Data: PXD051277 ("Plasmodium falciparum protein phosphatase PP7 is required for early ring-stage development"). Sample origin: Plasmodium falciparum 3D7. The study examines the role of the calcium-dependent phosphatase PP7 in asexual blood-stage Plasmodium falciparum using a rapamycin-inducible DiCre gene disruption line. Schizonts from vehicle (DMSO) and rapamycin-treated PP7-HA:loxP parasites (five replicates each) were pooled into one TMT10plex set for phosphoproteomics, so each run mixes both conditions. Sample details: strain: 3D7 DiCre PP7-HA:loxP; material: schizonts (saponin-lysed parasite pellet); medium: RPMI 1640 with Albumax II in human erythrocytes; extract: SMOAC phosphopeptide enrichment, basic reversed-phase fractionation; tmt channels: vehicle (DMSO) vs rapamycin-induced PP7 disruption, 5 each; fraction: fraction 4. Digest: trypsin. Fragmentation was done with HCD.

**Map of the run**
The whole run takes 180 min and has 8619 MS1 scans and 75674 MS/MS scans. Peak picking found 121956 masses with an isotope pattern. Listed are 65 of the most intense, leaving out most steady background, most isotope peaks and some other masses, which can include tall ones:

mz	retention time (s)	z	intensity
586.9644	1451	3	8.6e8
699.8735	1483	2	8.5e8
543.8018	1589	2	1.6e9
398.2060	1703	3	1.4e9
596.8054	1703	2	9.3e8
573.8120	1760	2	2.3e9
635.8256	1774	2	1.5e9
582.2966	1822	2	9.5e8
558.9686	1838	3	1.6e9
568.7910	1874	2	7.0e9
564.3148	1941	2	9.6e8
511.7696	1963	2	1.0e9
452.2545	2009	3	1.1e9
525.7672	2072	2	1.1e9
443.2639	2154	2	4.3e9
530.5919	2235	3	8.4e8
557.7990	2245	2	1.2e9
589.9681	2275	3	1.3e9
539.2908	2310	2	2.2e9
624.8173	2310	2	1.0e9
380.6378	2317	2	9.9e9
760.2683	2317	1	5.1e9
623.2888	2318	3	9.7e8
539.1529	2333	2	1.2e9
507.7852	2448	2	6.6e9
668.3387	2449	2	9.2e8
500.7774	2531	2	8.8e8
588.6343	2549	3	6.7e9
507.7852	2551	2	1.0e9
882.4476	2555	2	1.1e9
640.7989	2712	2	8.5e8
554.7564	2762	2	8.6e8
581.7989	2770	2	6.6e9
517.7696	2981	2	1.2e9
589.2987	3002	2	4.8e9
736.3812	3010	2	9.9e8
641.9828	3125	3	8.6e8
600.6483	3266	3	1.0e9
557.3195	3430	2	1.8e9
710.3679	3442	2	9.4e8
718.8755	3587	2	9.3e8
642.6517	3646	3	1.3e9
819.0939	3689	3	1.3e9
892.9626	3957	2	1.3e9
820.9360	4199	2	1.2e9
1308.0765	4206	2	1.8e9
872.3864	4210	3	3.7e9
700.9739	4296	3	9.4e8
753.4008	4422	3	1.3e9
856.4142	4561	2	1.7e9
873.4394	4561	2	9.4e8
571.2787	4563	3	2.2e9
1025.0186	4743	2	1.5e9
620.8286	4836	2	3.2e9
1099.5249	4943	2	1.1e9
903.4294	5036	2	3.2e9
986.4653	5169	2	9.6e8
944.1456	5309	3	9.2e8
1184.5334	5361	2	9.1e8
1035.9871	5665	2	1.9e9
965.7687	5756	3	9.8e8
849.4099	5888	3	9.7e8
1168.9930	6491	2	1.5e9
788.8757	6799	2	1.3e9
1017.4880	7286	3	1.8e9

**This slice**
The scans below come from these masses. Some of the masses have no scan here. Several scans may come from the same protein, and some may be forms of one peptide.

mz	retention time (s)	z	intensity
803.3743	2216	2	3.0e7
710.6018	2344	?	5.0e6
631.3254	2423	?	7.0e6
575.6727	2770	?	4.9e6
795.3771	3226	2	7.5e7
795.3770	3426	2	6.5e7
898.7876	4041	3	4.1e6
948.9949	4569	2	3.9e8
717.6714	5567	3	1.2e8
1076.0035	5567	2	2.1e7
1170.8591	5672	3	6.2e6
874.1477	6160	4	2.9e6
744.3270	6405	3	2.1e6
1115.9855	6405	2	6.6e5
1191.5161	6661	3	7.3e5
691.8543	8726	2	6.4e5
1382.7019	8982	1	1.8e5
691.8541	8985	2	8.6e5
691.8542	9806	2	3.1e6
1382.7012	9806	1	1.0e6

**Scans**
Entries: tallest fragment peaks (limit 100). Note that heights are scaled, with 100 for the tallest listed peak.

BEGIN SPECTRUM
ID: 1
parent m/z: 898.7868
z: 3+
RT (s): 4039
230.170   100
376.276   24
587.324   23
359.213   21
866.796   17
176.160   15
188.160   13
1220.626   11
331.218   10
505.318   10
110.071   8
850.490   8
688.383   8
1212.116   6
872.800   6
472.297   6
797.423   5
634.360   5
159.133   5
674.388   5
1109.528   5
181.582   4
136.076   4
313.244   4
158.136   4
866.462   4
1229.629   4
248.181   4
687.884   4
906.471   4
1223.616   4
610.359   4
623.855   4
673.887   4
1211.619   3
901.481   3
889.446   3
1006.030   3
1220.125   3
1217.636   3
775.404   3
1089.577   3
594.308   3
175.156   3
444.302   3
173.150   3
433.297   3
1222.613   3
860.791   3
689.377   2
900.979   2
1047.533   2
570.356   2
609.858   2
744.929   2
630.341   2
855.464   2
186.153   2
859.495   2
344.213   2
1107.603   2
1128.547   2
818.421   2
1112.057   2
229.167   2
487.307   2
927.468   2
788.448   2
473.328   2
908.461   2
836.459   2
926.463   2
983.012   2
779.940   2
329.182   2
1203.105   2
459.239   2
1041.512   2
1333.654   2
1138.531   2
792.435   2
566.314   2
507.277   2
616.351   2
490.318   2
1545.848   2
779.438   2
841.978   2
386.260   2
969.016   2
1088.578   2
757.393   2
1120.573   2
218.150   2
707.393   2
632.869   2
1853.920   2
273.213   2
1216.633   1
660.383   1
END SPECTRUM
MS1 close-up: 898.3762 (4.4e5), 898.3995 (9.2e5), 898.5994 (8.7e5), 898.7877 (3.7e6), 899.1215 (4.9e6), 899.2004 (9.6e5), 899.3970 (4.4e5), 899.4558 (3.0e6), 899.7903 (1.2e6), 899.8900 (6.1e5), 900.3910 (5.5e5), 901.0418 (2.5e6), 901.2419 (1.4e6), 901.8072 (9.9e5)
Peptide call: [+229.1629]-ELDTSNK[+229.1629]QIS[+79.9663]NEYEEK[+229.1629] - 0.99
Protein: Coatomer subunit gamma (PF3D7_1145100, Q8IHR6)
Fragment annotation: 136.076 = imm. Y, 230.170 = cleaved tag, 331.218 = a1, 359.213 = b1, 376.276 = y1, 444.302 = a2, 472.297 = b2, 487.307 = y2-H2O, 505.318 = y2, 587.324 = b3, 616.351 = y3-H2O, 623.855 = b7++, 634.360 = y3, 660.383 = internal-TSNK[+229.1629], 687.884 = b8++, 757.393 = b5-H2O, 775.404 = b5, 797.423 = y4, 889.446 = b6, 908.461 = y5-H2O, 926.463 = y5, 927.468 = y5 iso1, 1109.528 = y7-H3PO4, 1222.613 = y8-H3PO4, 1223.616 = y8-H3PO4 iso1

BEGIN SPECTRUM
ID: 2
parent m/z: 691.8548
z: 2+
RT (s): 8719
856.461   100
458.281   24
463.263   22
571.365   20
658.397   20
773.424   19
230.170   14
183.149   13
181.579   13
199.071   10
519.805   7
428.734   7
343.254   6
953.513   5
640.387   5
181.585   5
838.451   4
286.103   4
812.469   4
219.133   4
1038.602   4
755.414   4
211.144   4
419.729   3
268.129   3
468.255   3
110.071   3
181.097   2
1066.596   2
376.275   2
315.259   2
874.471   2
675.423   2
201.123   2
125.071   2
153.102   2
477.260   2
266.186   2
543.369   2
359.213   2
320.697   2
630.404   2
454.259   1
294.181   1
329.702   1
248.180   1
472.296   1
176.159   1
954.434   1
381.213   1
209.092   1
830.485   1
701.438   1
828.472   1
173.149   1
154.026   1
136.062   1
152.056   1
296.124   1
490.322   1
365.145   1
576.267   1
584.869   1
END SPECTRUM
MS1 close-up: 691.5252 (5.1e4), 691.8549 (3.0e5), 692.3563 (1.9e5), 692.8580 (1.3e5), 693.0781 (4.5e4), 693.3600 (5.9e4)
Peptide call: [+229.1629]-IDLSDT[+79.9663]PLLS - 0.99
Protein: Glideosome-associated protein 45 (GAP45, Q8I5I8)
Fragment annotation: 183.149 = internal-PL-CO, 201.123 = y2-H2O, 211.144 = internal-PL, 219.133 = y2, 230.170 = cleaved tag, 315.259 = a1, 343.254 = b1, 458.281 = b2, 543.369 = a3, 571.365 = b3, 630.404 = a4, 640.387 = b4-H2O, 658.397 = b4, 755.414 = b5-H2O, 773.424 = b5, 856.461 = b6-H3PO4, 953.513 = b7-H3PO4, 954.434 = b6, 1066.596 = b8-H3PO4

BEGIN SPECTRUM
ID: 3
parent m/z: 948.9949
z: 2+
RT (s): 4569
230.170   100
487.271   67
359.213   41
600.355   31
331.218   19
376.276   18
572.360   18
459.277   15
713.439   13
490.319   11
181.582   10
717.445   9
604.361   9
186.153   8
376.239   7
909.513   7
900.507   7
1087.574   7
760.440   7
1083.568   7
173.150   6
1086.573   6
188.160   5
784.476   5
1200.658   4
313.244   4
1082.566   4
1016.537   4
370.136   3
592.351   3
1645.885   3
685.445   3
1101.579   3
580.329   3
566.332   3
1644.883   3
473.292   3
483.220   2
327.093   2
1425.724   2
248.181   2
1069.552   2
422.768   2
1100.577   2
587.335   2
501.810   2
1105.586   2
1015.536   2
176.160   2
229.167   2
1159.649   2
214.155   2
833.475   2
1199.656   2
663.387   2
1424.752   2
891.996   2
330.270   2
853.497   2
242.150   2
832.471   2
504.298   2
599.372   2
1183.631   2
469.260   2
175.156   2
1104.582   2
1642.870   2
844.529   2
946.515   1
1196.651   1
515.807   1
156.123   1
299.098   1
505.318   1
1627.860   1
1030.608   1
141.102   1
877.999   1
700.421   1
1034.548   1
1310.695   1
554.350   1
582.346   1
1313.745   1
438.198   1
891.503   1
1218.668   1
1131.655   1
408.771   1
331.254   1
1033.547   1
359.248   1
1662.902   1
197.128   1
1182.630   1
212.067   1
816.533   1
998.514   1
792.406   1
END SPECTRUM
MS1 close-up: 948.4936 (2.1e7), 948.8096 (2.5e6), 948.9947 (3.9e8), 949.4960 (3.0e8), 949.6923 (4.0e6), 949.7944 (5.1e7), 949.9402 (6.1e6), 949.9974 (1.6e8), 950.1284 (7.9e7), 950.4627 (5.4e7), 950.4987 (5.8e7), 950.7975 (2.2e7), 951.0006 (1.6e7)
Peptide call: [+229.1629]-EQIIAS[+79.9663]NDLNNK[+229.1629] - 0.99
Protein: Coatomer subunit gamma (PF3D7_1145100, Q8IHR6)
Fragment annotation: 214.155 = internal-QI-CO, 230.170 = cleaved tag, 242.150 = internal-QI, 331.218 = a1, 359.213 = b1, 359.248 = y1-NH3, 376.276 = y1, 459.277 = a2, 469.260 = b2-H2O, 473.292 = y2-NH3, 487.271 = b2, 490.319 = y2, 572.360 = a3, 582.346 = b3-H2O, 587.335 = y3-NH3, 600.355 = b3, 604.361 = y3, 685.445 = a4, 700.421 = y4-NH3, 713.439 = b4, 717.445 = y4, 784.476 = b5, 832.471 = y5, 853.497 = b6-H3PO4, 946.515 = y6, 1015.536 = y7-H3PO4, 1082.566 = b8-H3PO4, 1086.573 = y8-H3PO4, 1087.574 = y8-H3PO4 iso1, 1199.656 = y9-H3PO4

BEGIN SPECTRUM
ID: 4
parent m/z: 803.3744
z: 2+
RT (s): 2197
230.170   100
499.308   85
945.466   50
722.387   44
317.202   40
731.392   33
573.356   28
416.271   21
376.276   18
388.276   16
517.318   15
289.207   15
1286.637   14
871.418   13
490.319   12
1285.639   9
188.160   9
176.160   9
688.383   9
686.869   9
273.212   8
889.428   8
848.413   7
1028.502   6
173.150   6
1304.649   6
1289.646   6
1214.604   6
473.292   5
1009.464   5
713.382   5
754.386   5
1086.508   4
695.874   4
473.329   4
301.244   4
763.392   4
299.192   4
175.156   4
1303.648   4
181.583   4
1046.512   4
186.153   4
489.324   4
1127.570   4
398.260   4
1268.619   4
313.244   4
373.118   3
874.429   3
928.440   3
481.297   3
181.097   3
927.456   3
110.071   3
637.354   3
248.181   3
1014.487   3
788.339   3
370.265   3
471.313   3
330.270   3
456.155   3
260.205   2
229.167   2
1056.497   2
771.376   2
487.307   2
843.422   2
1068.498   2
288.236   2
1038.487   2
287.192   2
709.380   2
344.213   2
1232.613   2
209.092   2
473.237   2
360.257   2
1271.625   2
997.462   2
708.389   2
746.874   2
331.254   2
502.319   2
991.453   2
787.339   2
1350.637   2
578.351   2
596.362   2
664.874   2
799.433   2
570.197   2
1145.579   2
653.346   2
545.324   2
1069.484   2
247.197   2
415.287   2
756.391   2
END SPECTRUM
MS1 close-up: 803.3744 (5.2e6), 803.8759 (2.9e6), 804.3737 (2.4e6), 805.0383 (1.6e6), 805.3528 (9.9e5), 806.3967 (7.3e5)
Peptide call: [+229.1629]-SVT[+79.9663]PC[+57.0215]DM[+15.9949]NK[+229.1629] - 0.99
Protein: Glideosome-associated protein 45 (GAP45, Q8I5I8)
Fragment annotation: 230.170 = cleaved tag, 289.207 = a1, 317.202 = b1, 373.118 = internal-PC[+57.0215]D, 376.276 = y1, 388.276 = a2, 398.260 = b2-H2O, 416.271 = b2, 473.292 = y2-NH3, 490.319 = y2, 499.308 = b3-H3PO4, 573.356 = y3-CH4SO, 596.362 = b4-H3PO4, 637.354 = y3, 688.383 = y4-CH4SO, 754.386 = prec-H3PO4++, 756.391 = b5-H3PO4, 771.376 = prec-CH4SO++, 848.413 = y5-CH4SO, 871.418 = b6-H3PO4, 945.466 = y6-CH4SO, 991.453 = y6-H2O, 1009.464 = y6

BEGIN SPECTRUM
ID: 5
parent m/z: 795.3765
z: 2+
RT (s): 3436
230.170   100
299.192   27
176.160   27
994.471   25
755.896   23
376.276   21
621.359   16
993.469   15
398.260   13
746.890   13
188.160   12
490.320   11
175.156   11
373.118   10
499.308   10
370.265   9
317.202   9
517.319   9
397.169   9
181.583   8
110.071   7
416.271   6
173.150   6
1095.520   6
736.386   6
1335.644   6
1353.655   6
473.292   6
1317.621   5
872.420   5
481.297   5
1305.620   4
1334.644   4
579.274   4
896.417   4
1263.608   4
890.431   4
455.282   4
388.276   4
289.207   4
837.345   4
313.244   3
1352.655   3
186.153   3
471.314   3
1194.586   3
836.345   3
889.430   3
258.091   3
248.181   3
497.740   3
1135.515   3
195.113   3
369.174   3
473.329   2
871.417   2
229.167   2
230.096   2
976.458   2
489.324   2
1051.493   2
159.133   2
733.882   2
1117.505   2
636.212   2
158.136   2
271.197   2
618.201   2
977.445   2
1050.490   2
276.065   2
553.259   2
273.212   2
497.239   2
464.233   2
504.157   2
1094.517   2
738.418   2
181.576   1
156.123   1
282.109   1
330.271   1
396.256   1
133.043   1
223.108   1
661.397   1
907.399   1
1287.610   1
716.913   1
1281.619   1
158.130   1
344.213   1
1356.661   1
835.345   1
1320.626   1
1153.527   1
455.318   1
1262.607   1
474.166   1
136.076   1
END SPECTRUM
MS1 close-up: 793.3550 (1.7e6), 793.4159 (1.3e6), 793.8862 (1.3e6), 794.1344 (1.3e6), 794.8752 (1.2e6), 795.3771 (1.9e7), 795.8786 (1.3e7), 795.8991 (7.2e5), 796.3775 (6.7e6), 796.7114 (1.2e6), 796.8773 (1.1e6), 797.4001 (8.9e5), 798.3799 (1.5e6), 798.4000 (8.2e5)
Compared with scan 4, the neutral mass is about 16.00 Da lighter. The peaks in common include that scan's y1 and y2. Shifted by that mass: scan 4's y3 to 621.359, y6 to 993.469.
Peptide call: [+229.1629]-S[+79.9663]VTPC[+57.0215]DMNK[+229.1629] - 0.95
Protein: Glideosome-associated protein 45 (GAP45, Q8I5I8)
Fragment annotation: 133.043 = imm. C(cam), 230.170 = cleaved tag, 369.174 = a1, 373.118 = internal-PC[+57.0215]D, 376.276 = y1, 397.169 = b1, 398.260 = b2-H3PO4, 473.292 = y2-NH3, 474.166 = internal-TPC[+57.0215]D, 490.320 = y2, 497.239 = y6++, 499.308 = b3-H3PO4, 504.157 = internal-PC[+57.0215]DM, 579.274 = b3-H2O, 618.201 = internal-PC[+57.0215]DMN, 621.359 = y3, 736.386 = y4, 871.417 = b6-H3PO4, 896.417 = y5, 993.469 = y6, 1094.517 = y7

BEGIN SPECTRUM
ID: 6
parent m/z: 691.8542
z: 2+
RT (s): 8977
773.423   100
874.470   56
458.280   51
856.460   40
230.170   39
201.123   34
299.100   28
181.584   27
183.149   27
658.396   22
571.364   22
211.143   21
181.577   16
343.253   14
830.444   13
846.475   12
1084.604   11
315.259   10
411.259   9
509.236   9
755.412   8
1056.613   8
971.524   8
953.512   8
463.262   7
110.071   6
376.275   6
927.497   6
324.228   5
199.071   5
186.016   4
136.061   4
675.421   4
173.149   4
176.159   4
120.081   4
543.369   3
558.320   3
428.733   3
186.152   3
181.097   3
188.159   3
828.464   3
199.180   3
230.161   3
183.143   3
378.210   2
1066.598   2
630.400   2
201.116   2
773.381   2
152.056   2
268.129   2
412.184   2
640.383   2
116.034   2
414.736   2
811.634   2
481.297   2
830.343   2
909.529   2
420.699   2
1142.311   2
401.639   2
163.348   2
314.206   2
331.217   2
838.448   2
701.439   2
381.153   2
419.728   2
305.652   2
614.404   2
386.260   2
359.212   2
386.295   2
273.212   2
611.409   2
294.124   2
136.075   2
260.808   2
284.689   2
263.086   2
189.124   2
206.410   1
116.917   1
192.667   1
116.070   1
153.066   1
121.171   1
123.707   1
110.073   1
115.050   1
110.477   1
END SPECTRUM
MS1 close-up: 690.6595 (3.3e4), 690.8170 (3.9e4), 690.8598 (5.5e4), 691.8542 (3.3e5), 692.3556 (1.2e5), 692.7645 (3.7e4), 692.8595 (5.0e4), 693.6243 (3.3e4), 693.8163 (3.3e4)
The same precursor as scan 2, but 4 min later. A modification may sit on another residue here, which would move the fragments between the two sites. Recurring here: that scan's b1, b2, b3, b4 and b5.
Peptide call: [+229.1629]-IDLSDTPLLS[+79.9663] - 0.99
Protein: Glideosome-associated protein 45 (GAP45, Q8I5I8)
Fragment annotation: 183.149 = internal-PL-CO, 186.016 = y1, 201.123 = y2-H3PO4, 211.143 = internal-PL, 230.170 = cleaved tag, 299.100 = y2, 314.206 = y3-H3PO4, 315.259 = a1, 324.228 = internal-PLL, 343.253 = b1, 411.259 = y4-H3PO4, 412.184 = y3, 458.280 = b2, 509.236 = y4, 543.369 = a3, 571.364 = b3, 630.400 = a4, 640.383 = b4-H2O, 658.396 = b4, 755.412 = b5-H2O, 773.423 = b5, 846.475 = a6, 856.460 = b6-H2O, 874.470 = b6, 953.512 = b7-H2O, 971.524 = b7, 1056.613 = a8, 1066.598 = b8-H2O, 1084.604 = b8

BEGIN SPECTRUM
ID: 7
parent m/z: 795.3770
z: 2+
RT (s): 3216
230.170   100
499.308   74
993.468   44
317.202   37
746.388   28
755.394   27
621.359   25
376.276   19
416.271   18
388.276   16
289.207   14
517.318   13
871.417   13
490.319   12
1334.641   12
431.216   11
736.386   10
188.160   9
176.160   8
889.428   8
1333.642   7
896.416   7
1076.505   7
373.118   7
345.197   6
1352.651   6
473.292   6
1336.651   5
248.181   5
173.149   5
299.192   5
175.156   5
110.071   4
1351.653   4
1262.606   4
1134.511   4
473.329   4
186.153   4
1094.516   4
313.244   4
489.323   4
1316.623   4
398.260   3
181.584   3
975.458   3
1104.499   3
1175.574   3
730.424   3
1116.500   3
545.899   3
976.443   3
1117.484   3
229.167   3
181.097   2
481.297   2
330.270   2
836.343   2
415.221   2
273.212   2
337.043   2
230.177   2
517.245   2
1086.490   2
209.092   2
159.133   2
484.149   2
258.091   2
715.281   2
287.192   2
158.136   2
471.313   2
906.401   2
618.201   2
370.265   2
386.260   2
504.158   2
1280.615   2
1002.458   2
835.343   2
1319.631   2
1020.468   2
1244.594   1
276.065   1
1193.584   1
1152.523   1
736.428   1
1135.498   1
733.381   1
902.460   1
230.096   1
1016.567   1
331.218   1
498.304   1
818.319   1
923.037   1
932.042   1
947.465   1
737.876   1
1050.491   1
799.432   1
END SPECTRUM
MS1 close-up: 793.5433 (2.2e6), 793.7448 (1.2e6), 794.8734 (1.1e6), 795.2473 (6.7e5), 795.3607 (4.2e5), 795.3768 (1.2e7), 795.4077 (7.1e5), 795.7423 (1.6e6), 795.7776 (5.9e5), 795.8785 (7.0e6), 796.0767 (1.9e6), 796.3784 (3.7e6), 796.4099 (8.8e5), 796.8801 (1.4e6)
The same precursor as scan 5, but 4 min earlier. A modification may sit on another residue here, which would move the fragments between the two sites. Recurring here: scan 5's y1, y2, y3, y4, y5 and y6.
Peptide call: [+229.1629]-SVT[+79.9663]PC[+57.0215]DMNK[+229.1629] - 0.99
Protein: Glideosome-associated protein 45 (GAP45, Q8I5I8)
Fragment annotation: 230.096 = internal-PC[+57.0215]-CO, 230.170 = cleaved tag, 258.091 = internal-PC[+57.0215], 276.065 = internal-C[+57.0215]D, 289.207 = a1, 317.202 = b1, 373.118 = internal-PC[+57.0215]D, 376.276 = y1, 388.276 = a2, 398.260 = b2-H2O, 416.271 = b2, 473.292 = y2-NH3, 490.319 = y2, 499.308 = b3-H3PO4, 504.158 = internal-PC[+57.0215]DM, 618.201 = internal-PC[+57.0215]DMN, 621.359 = y3, 736.386 = y4, 746.388 = prec-H3PO4++, 871.417 = b6-H3PO4, 896.416 = y5, 975.458 = y6-H2O, 976.443 = y6-NH3, 993.468 = y6, 1002.458 = b7-H3PO4, 1076.505 = y7-H3PO4, 1116.500 = b8-H3PO4, 1175.574 = y8-H3PO4

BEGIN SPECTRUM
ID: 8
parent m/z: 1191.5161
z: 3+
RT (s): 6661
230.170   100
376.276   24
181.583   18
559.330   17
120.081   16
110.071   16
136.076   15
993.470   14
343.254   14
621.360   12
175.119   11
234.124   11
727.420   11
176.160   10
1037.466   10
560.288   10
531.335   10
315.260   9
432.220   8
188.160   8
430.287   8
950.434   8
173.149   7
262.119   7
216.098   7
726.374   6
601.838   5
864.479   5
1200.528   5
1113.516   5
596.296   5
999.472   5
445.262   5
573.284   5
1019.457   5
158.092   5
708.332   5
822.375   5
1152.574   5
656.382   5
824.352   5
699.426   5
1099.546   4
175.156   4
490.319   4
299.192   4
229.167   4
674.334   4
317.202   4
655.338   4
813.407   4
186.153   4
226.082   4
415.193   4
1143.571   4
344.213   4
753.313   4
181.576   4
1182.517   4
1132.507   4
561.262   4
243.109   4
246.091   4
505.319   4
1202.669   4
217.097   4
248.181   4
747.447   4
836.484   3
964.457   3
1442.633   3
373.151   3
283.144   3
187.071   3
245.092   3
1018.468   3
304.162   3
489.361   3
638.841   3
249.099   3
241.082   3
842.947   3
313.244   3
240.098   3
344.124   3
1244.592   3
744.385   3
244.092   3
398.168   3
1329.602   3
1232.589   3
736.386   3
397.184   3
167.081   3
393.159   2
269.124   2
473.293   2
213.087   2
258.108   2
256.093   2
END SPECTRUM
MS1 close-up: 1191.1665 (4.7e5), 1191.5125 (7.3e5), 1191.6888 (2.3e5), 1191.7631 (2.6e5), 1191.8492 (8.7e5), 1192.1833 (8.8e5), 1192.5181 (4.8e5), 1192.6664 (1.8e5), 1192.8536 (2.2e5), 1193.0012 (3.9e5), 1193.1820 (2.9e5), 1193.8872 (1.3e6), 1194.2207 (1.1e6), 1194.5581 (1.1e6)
Peptide call: [+229.1629]-LSEPAHEES[+79.9663]IYFTYRS[+79.9663]VT[+79.9663]PC[+57.0215]DMNK[+229.1629] - 0.25; or [+229.1629]-LSEPAHEES[+79.9663]IYFT[+79.9663]YRSVT[+79.9663]PC[+57.0215]DMNK[+229.1629] - 0.15; or [+229.1629]-LSEPAHEES[+79.9663]IYFTY[+79.9663]RSVT[+79.9663]PC[+57.0215]DMNK[+229.1629] - 0.15; or [+229.1629]-LSEPAHEES[+79.9663]IY[+79.9663]FTYRSVT[+79.9663]PC[+57.0215]DMNK[+229.1629] - 0.10
Protein: Glideosome-associated protein 45 (GAP45, Q8I5I8), if the peptide is right
Fragment annotation (top candidate): 110.071 = imm. H, 120.081 = imm. F, 136.076 = imm. Y, 230.170 = cleaved tag, 315.260 = a1, 343.254 = b1, 376.276 = y1, 430.287 = b2, 473.293 = y2-NH3, 490.319 = y2, 531.335 = a3, 559.330 = b3, 596.296 = b9-H3PO4++, 621.360 = y3, 656.382 = b4, 699.426 = a5, 727.420 = b5, 736.386 = y4, 836.484 = a6, 864.479 = b6, 993.470 = y6

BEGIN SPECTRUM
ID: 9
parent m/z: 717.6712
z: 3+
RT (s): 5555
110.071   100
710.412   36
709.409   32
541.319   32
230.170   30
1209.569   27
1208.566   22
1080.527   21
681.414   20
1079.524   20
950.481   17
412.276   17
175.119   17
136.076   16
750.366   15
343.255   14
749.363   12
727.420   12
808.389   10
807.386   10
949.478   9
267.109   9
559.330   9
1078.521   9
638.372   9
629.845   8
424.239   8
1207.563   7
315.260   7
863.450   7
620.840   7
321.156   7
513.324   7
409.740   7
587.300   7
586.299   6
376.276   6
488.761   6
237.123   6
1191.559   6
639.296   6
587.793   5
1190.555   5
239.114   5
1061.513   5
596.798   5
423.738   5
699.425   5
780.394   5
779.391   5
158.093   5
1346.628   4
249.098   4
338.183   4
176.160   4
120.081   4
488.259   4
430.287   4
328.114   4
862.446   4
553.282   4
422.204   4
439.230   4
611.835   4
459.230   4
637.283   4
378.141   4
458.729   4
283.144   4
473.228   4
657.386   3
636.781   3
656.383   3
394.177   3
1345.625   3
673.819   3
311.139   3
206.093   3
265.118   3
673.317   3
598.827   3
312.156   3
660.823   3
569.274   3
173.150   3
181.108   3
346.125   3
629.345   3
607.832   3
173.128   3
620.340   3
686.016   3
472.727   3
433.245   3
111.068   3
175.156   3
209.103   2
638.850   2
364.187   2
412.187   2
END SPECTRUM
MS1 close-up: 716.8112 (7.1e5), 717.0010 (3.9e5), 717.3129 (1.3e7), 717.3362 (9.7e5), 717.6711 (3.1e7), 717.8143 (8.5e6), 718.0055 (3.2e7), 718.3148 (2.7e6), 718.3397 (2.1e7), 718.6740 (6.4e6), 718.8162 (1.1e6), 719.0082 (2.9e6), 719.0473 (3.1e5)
Peptide call: [+229.1629]-LS[+79.9663]EPAHEESIYFTYR - 0.99
Protein: Glideosome-associated protein 45 (GAP45, Q8I5I8)
Fragment annotation: 110.071 = imm. H, 120.081 = imm. F, 136.076 = imm. Y, 158.093 = y1-NH3, 175.119 = y1, 181.108 = internal-AH-CO, 209.103 = internal-AH, 230.170 = cleaved tag, 237.123 = internal-TY-CO, 239.114 = internal-HE-CO, 249.098 = internal-HE-H2O, 265.118 = internal-TY, 267.109 = internal-HE, 283.144 = internal-YF-CO, 311.139 = internal-YF, 315.260 = a1, 321.156 = y2-NH3, 328.114 = internal-EES-H2O, 338.183 = y2, 343.255 = b1, 346.125 = internal-EES, 364.187 = internal-SIY, 394.177 = internal-YFT-H2O, 412.187 = internal-YFT, 412.276 = b2-H3PO4, 422.204 = y3-NH3, 423.738 = b6-H3PO4++, 439.230 = y3, 472.727 = b6++, 488.259 = b7-H3PO4++, 541.319 = b3-H3PO4, 569.274 = y4-NH3, 586.299 = y4, 638.372 = b4-H3PO4, 639.296 = b3, 709.409 = b5-H3PO4, 749.363 = y5, 779.391 = a5, 780.394 = a5 iso1, 807.386 = b5, 862.446 = y6, 949.478 = y7, 1078.521 = y8, 1207.563 = y9

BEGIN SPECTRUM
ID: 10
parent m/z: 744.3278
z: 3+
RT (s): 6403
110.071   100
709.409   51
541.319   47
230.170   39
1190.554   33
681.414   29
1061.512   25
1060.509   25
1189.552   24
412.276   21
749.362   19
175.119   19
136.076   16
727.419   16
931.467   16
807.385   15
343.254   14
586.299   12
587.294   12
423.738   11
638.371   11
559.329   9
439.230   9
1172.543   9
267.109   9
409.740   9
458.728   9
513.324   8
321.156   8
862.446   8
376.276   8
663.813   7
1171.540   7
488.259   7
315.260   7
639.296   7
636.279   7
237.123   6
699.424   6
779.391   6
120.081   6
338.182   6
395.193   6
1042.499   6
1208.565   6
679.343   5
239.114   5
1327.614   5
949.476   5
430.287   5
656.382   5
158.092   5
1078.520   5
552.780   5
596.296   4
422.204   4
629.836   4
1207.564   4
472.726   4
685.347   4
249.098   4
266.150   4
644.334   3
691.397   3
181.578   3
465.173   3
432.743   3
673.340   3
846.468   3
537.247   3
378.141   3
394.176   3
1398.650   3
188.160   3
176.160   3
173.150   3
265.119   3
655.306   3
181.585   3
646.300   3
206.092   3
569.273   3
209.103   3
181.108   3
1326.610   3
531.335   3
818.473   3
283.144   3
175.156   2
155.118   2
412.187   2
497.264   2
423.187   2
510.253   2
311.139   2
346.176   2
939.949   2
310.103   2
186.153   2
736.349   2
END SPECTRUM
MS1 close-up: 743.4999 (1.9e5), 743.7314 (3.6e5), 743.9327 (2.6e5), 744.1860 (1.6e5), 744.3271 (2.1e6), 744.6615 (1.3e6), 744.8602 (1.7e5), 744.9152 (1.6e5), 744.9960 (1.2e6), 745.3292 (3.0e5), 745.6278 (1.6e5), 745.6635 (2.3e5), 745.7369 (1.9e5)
Relative to scan 9, the neutral mass is about 79.97 Da heavier. Shared peaks include scan 9's b5, b6++, y1, y2, y3, y4, y5 and y6.
Peptide call: [+229.1629]-LS[+79.9663]EPAHEES[+79.9663]IYFTYR - 0.99
Protein: Glideosome-associated protein 45 (GAP45, Q8I5I8)
Fragment annotation: 110.071 = imm. H, 120.081 = imm. F, 136.076 = imm. Y, 158.092 = y1-NH3, 175.119 = y1, 181.108 = internal-AH-CO, 209.103 = internal-AH, 230.170 = cleaved tag, 237.123 = internal-TY-CO, 239.114 = internal-HE-CO, 249.098 = internal-HE-H2O, 265.119 = internal-TY, 267.109 = internal-HE, 283.144 = internal-YF-CO, 311.139 = internal-YF, 315.260 = a1, 321.156 = y2-NH3, 338.182 = y2, 343.254 = b1, 394.176 = internal-YFT-H2O, 412.187 = internal-YFT, 412.276 = b2-H3PO4, 422.204 = y3-NH3, 423.738 = b6-H3PO4++, 439.230 = y3, 472.726 = b6++, 488.259 = b7-H3PO4++, 510.253 = b2, 537.247 = b7++, 541.319 = b3-H3PO4, 552.780 = b8-H3PO4++, 569.273 = y4-NH3, 586.299 = y4, 636.279 = b9-H3PO4++, 638.371 = b4-H3PO4, 639.296 = b3, 663.813 = y10-H3PO4++, 709.409 = b5-H3PO4, 736.349 = b4, 749.362 = y5, 779.391 = a5, 807.385 = b5, 846.468 = b6-H3PO4, 862.446 = y6, 931.467 = y7-H3PO4, 1060.509 = y8-H3PO4, 1061.512 = y8-H3PO4 iso1, 1189.552 = y9-H3PO4, 1190.554 = y9-H3PO4 iso1, 1326.610 = y10-H3PO4

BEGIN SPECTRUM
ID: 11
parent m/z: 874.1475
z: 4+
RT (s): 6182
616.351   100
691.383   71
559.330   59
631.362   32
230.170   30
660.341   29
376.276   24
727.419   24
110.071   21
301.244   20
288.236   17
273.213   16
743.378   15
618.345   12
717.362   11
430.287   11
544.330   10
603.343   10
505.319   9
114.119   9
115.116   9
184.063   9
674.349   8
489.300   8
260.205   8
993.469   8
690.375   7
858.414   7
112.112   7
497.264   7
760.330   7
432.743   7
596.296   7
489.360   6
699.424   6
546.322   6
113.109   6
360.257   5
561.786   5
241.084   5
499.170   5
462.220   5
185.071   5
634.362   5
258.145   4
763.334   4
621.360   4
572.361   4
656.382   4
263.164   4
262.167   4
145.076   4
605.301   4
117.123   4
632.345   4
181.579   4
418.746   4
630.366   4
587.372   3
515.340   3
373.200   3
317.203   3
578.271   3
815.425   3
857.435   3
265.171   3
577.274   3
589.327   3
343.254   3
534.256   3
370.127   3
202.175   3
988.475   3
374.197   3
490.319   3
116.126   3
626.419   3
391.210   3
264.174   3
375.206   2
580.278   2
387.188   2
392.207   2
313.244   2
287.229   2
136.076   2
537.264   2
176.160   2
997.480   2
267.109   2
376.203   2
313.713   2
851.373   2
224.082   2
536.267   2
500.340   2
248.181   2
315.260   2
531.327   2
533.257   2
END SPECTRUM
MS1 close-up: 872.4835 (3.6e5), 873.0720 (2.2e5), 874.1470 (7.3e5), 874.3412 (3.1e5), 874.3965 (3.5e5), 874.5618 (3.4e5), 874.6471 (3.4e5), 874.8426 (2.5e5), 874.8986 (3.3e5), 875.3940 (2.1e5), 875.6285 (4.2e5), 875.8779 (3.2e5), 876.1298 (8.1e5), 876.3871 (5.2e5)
Peptide call: [+229.1629]-LSEPAHEESIYFTYRS[+79.9663]VT[+79.9663]PC[+57.0215]DMNK[+229.1629] with an M+1 precursor - 0.25; or [+229.1629]-LSEPAHEESIYFT[+79.9663]YRSVT[+79.9663]PC[+57.0215]DMNK[+229.1629] with an M+1 precursor - 0.20; or [+229.1629]-LSEPAHEESIYFTY[+79.9663]RSVT[+79.9663]PC[+57.0215]DMNK[+229.1629] with an M+1 precursor - 0.15; or [+229.1629]-LSEPAHEES[+79.9663]IYFTYRSVT[+79.9663]PC[+57.0215]DMNK[+229.1629] with an M+1 precursor - 0.05
Protein: Glideosome-associated protein 45 (GAP45, Q8I5I8), if the peptide is right
Fragment annotation (top candidate): 110.071 = imm. H, 136.076 = imm. Y, 230.170 = cleaved tag, 315.260 = a1, 343.254 = b1, 376.276 = y1, 430.287 = b2, 432.743 = b6++, 490.319 = y2, 497.264 = b7++, 559.330 = b3, 561.786 = b8++, 596.296 = b9-H2O++, 605.301 = b9++, 621.360 = y3, 656.382 = b4, 699.424 = a5, 727.419 = b5, 743.378 = b11++, 993.469 = y6

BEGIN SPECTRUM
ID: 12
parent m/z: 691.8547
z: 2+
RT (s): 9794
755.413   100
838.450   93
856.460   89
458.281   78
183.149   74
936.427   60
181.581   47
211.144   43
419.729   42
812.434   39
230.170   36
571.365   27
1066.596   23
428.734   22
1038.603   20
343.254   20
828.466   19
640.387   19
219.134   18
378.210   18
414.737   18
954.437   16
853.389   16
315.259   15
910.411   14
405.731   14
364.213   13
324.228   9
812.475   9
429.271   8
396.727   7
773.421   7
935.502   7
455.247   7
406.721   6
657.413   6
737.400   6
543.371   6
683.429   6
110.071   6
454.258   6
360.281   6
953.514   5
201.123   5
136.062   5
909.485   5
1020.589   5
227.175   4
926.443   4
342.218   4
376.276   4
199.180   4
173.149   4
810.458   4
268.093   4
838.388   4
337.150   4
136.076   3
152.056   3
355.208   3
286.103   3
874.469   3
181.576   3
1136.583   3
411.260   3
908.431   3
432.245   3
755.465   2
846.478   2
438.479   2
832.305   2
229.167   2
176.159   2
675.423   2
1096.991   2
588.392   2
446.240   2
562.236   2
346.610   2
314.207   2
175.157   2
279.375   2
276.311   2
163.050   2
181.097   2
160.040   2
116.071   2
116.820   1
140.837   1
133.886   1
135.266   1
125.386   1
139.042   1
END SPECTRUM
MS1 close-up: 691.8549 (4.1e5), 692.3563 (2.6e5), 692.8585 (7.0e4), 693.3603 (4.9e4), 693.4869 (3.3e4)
Same precursor as scan 2, but 18 min later. A modification may sit on another residue here, which would move the fragments between the two sites. Recurring here: that scan's b1, b2, b3, b6 and y2.
Peptide call: [+229.1629]-IDLS[+79.9663]DTPLLS - 0.98
Protein: Glideosome-associated protein 45 (GAP45, Q8I5I8)
Fragment annotation: 183.149 = internal-PL-CO, 199.180 = internal-LL-CO, 201.123 = y2-H2O, 211.144 = internal-PL, 219.134 = y2, 227.175 = internal-LL, 230.170 = cleaved tag, 314.207 = y3-H2O, 315.259 = a1, 324.228 = internal-PLL, 343.254 = b1, 411.260 = y4-H2O, 429.271 = y4, 458.281 = b2, 543.371 = a3, 571.365 = b3, 640.387 = b4-H3PO4, 755.413 = b5-H3PO4, 853.389 = b5, 856.460 = b6-H3PO4, 926.443 = a6, 936.427 = b6-H2O, 953.514 = b7-H3PO4, 954.437 = b6, 1066.596 = b8-H3PO4

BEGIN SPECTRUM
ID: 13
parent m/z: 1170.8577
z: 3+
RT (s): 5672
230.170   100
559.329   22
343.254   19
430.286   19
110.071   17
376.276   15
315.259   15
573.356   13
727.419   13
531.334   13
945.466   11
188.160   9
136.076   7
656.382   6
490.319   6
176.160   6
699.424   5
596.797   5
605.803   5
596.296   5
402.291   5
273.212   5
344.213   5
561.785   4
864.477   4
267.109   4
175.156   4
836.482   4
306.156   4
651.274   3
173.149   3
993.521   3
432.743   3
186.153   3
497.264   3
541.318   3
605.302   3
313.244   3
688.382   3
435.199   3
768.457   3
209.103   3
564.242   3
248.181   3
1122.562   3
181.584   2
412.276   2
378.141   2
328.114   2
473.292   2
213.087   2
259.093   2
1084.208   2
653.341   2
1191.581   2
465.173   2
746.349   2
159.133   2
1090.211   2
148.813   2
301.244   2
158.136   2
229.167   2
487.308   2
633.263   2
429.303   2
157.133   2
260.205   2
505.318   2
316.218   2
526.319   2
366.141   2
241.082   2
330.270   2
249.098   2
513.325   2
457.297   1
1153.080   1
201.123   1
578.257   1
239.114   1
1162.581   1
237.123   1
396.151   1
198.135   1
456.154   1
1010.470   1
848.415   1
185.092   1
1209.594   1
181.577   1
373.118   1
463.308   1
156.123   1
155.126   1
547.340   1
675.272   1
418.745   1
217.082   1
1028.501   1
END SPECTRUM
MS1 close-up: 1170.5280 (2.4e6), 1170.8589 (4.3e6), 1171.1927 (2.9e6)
Peptide call: [+229.1629]-LSEPAHEESIY[+79.9663]FTYRSVT[+79.9663]PC[+57.0215]DM[+15.9949]NK[+229.1629] with an M+2 precursor - 0.20; or [+229.1629]-LSEPAHEESIYFTYRS[+79.9663]VT[+79.9663]PC[+57.0215]DM[+15.9949]NK[+229.1629] with an M+2 precursor - 0.15; or [+229.1629]-LSEPAHEES[+79.9663]IYFTYRS[+79.9663]VTPC[+57.0215]DM[+15.9949]NK[+229.1629] with an M+2 precursor - 0.10; or [+229.1629]-LSEPAHEES[+79.9663]IYFTY[+79.9663]RSVTPC[+57.0215]DM[+15.9949]NK[+229.1629] with an M+2 precursor - 0.10
Protein: Glideosome-associated protein 45 (GAP45, Q8I5I8), if the peptide is right
Fragment annotation (top candidate): 110.071 = imm. H, 136.076 = imm. Y, 201.123 = internal-SI, 209.103 = internal-AH, 217.082 = internal-SE, 230.170 = cleaved tag, 239.114 = internal-HE-CO, 241.082 = internal-EE-H2O, 249.098 = internal-HE-H2O, 259.093 = internal-EE, 267.109 = internal-HE, 306.156 = internal-PAH, 315.259 = a1, 343.254 = b1, 373.118 = internal-PC[+57.0215]D, 376.276 = y1, 378.141 = internal-VT[+79.9663]P, 396.151 = internal-HEE, 402.291 = a2, 412.276 = b2-H2O, 430.286 = b2, 432.743 = b6++, 435.199 = internal-EPAH, 465.173 = internal-SVT[+79.9663]P, 473.292 = y2-NH3, 490.319 = y2, 497.264 = b7++, 531.334 = a3, 541.318 = b3-H2O, 559.329 = b3, 561.785 = b8++, 564.242 = internal-PAHEE, 573.356 = y3-CH4SO, 596.296 = b9-H2O++, 596.797 = b9-H2O++ iso1, 605.302 = b9++, 605.803 = b9++ iso1, 651.274 = internal-PAHEES, 656.382 = b4, 688.382 = y4-CH4SO, 699.424 = a5, 727.419 = b5, 836.482 = a6, 848.415 = y5-CH4SO, 864.477 = b6, 945.466 = y6-CH4SO, 993.521 = b7, 1122.562 = b8, 1191.581 = b9-H2O, 1209.594 = b9

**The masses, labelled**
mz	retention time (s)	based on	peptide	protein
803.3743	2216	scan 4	[+229.1629]-SVT[+79.9663]PC[+57.0215]DM[+15.9949]NK[+229.1629]	GAP45
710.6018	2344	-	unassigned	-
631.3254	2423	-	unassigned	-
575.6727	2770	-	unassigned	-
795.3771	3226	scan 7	[+229.1629]-SVT[+79.9663]PC[+57.0215]DMNK[+229.1629]	GAP45
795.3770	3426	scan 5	[+229.1629]-S[+79.9663]VTPC[+57.0215]DMNK[+229.1629]	GAP45
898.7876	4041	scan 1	[+229.1629]-ELDTSNK[+229.1629]QIS[+79.9663]NEYEEK[+229.1629]	Coatomer subunit gamma (Q8IHR6)
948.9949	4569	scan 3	[+229.1629]-EQIIAS[+79.9663]NDLNNK[+229.1629]	Coatomer subunit gamma (Q8IHR6)
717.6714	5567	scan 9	[+229.1629]-LS[+79.9663]EPAHEESIYFTYR	GAP45
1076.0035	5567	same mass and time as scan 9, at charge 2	[+229.1629]-LS[+79.9663]EPAHEESIYFTYR	GAP45
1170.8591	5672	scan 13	[+229.1629]-LSEPAHEESIY[+79.9663]FTYRSVT[+79.9663]PC[+57.0215]DM[+15.9949]NK[+229.1629] with an M+2 precursor (only a guess)	GAP45, if the peptide is right
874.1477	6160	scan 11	[+229.1629]-LSEPAHEESIYFTYRS[+79.9663]VT[+79.9663]PC[+57.0215]DMNK[+229.1629] with an M+1 precursor (only a guess)	GAP45, if the peptide is right
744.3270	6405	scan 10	[+229.1629]-LS[+79.9663]EPAHEES[+79.9663]IYFTYR	GAP45
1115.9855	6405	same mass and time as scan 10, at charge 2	[+229.1629]-LS[+79.9663]EPAHEES[+79.9663]IYFTYR	GAP45
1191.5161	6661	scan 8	[+229.1629]-LSEPAHEES[+79.9663]IYFTYRS[+79.9663]VT[+79.9663]PC[+57.0215]DMNK[+229.1629] (only a guess)	GAP45, if the peptide is right
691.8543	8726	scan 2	[+229.1629]-IDLSDT[+79.9663]PLLS	GAP45
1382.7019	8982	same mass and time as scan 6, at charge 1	[+229.1629]-IDLSDTPLLS[+79.9663]	GAP45
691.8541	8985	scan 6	[+229.1629]-IDLSDTPLLS[+79.9663]	GAP45
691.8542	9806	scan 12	[+229.1629]-IDLS[+79.9663]DTPLLS	GAP45
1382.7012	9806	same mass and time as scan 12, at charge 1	[+229.1629]-IDLS[+79.9663]DTPLLS	GAP45

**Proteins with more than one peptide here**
- Scans 1 and 3: 2 peptides of Coatomer subunit gamma (PF3D7_1145100, Q8IHR6). These scans cover residues 655-670 and 729-740 of its 1068 residues.
- Scans 2, 4, 5, 6, 7, 9, 10 and 12: 3 peptides of Glideosome-associated protein 45 (GAP45, Q8I5I8). These scans cover residues 141-164 and 195-204 of its 204 residues. Scans 8, 11 and 13 may belong here too.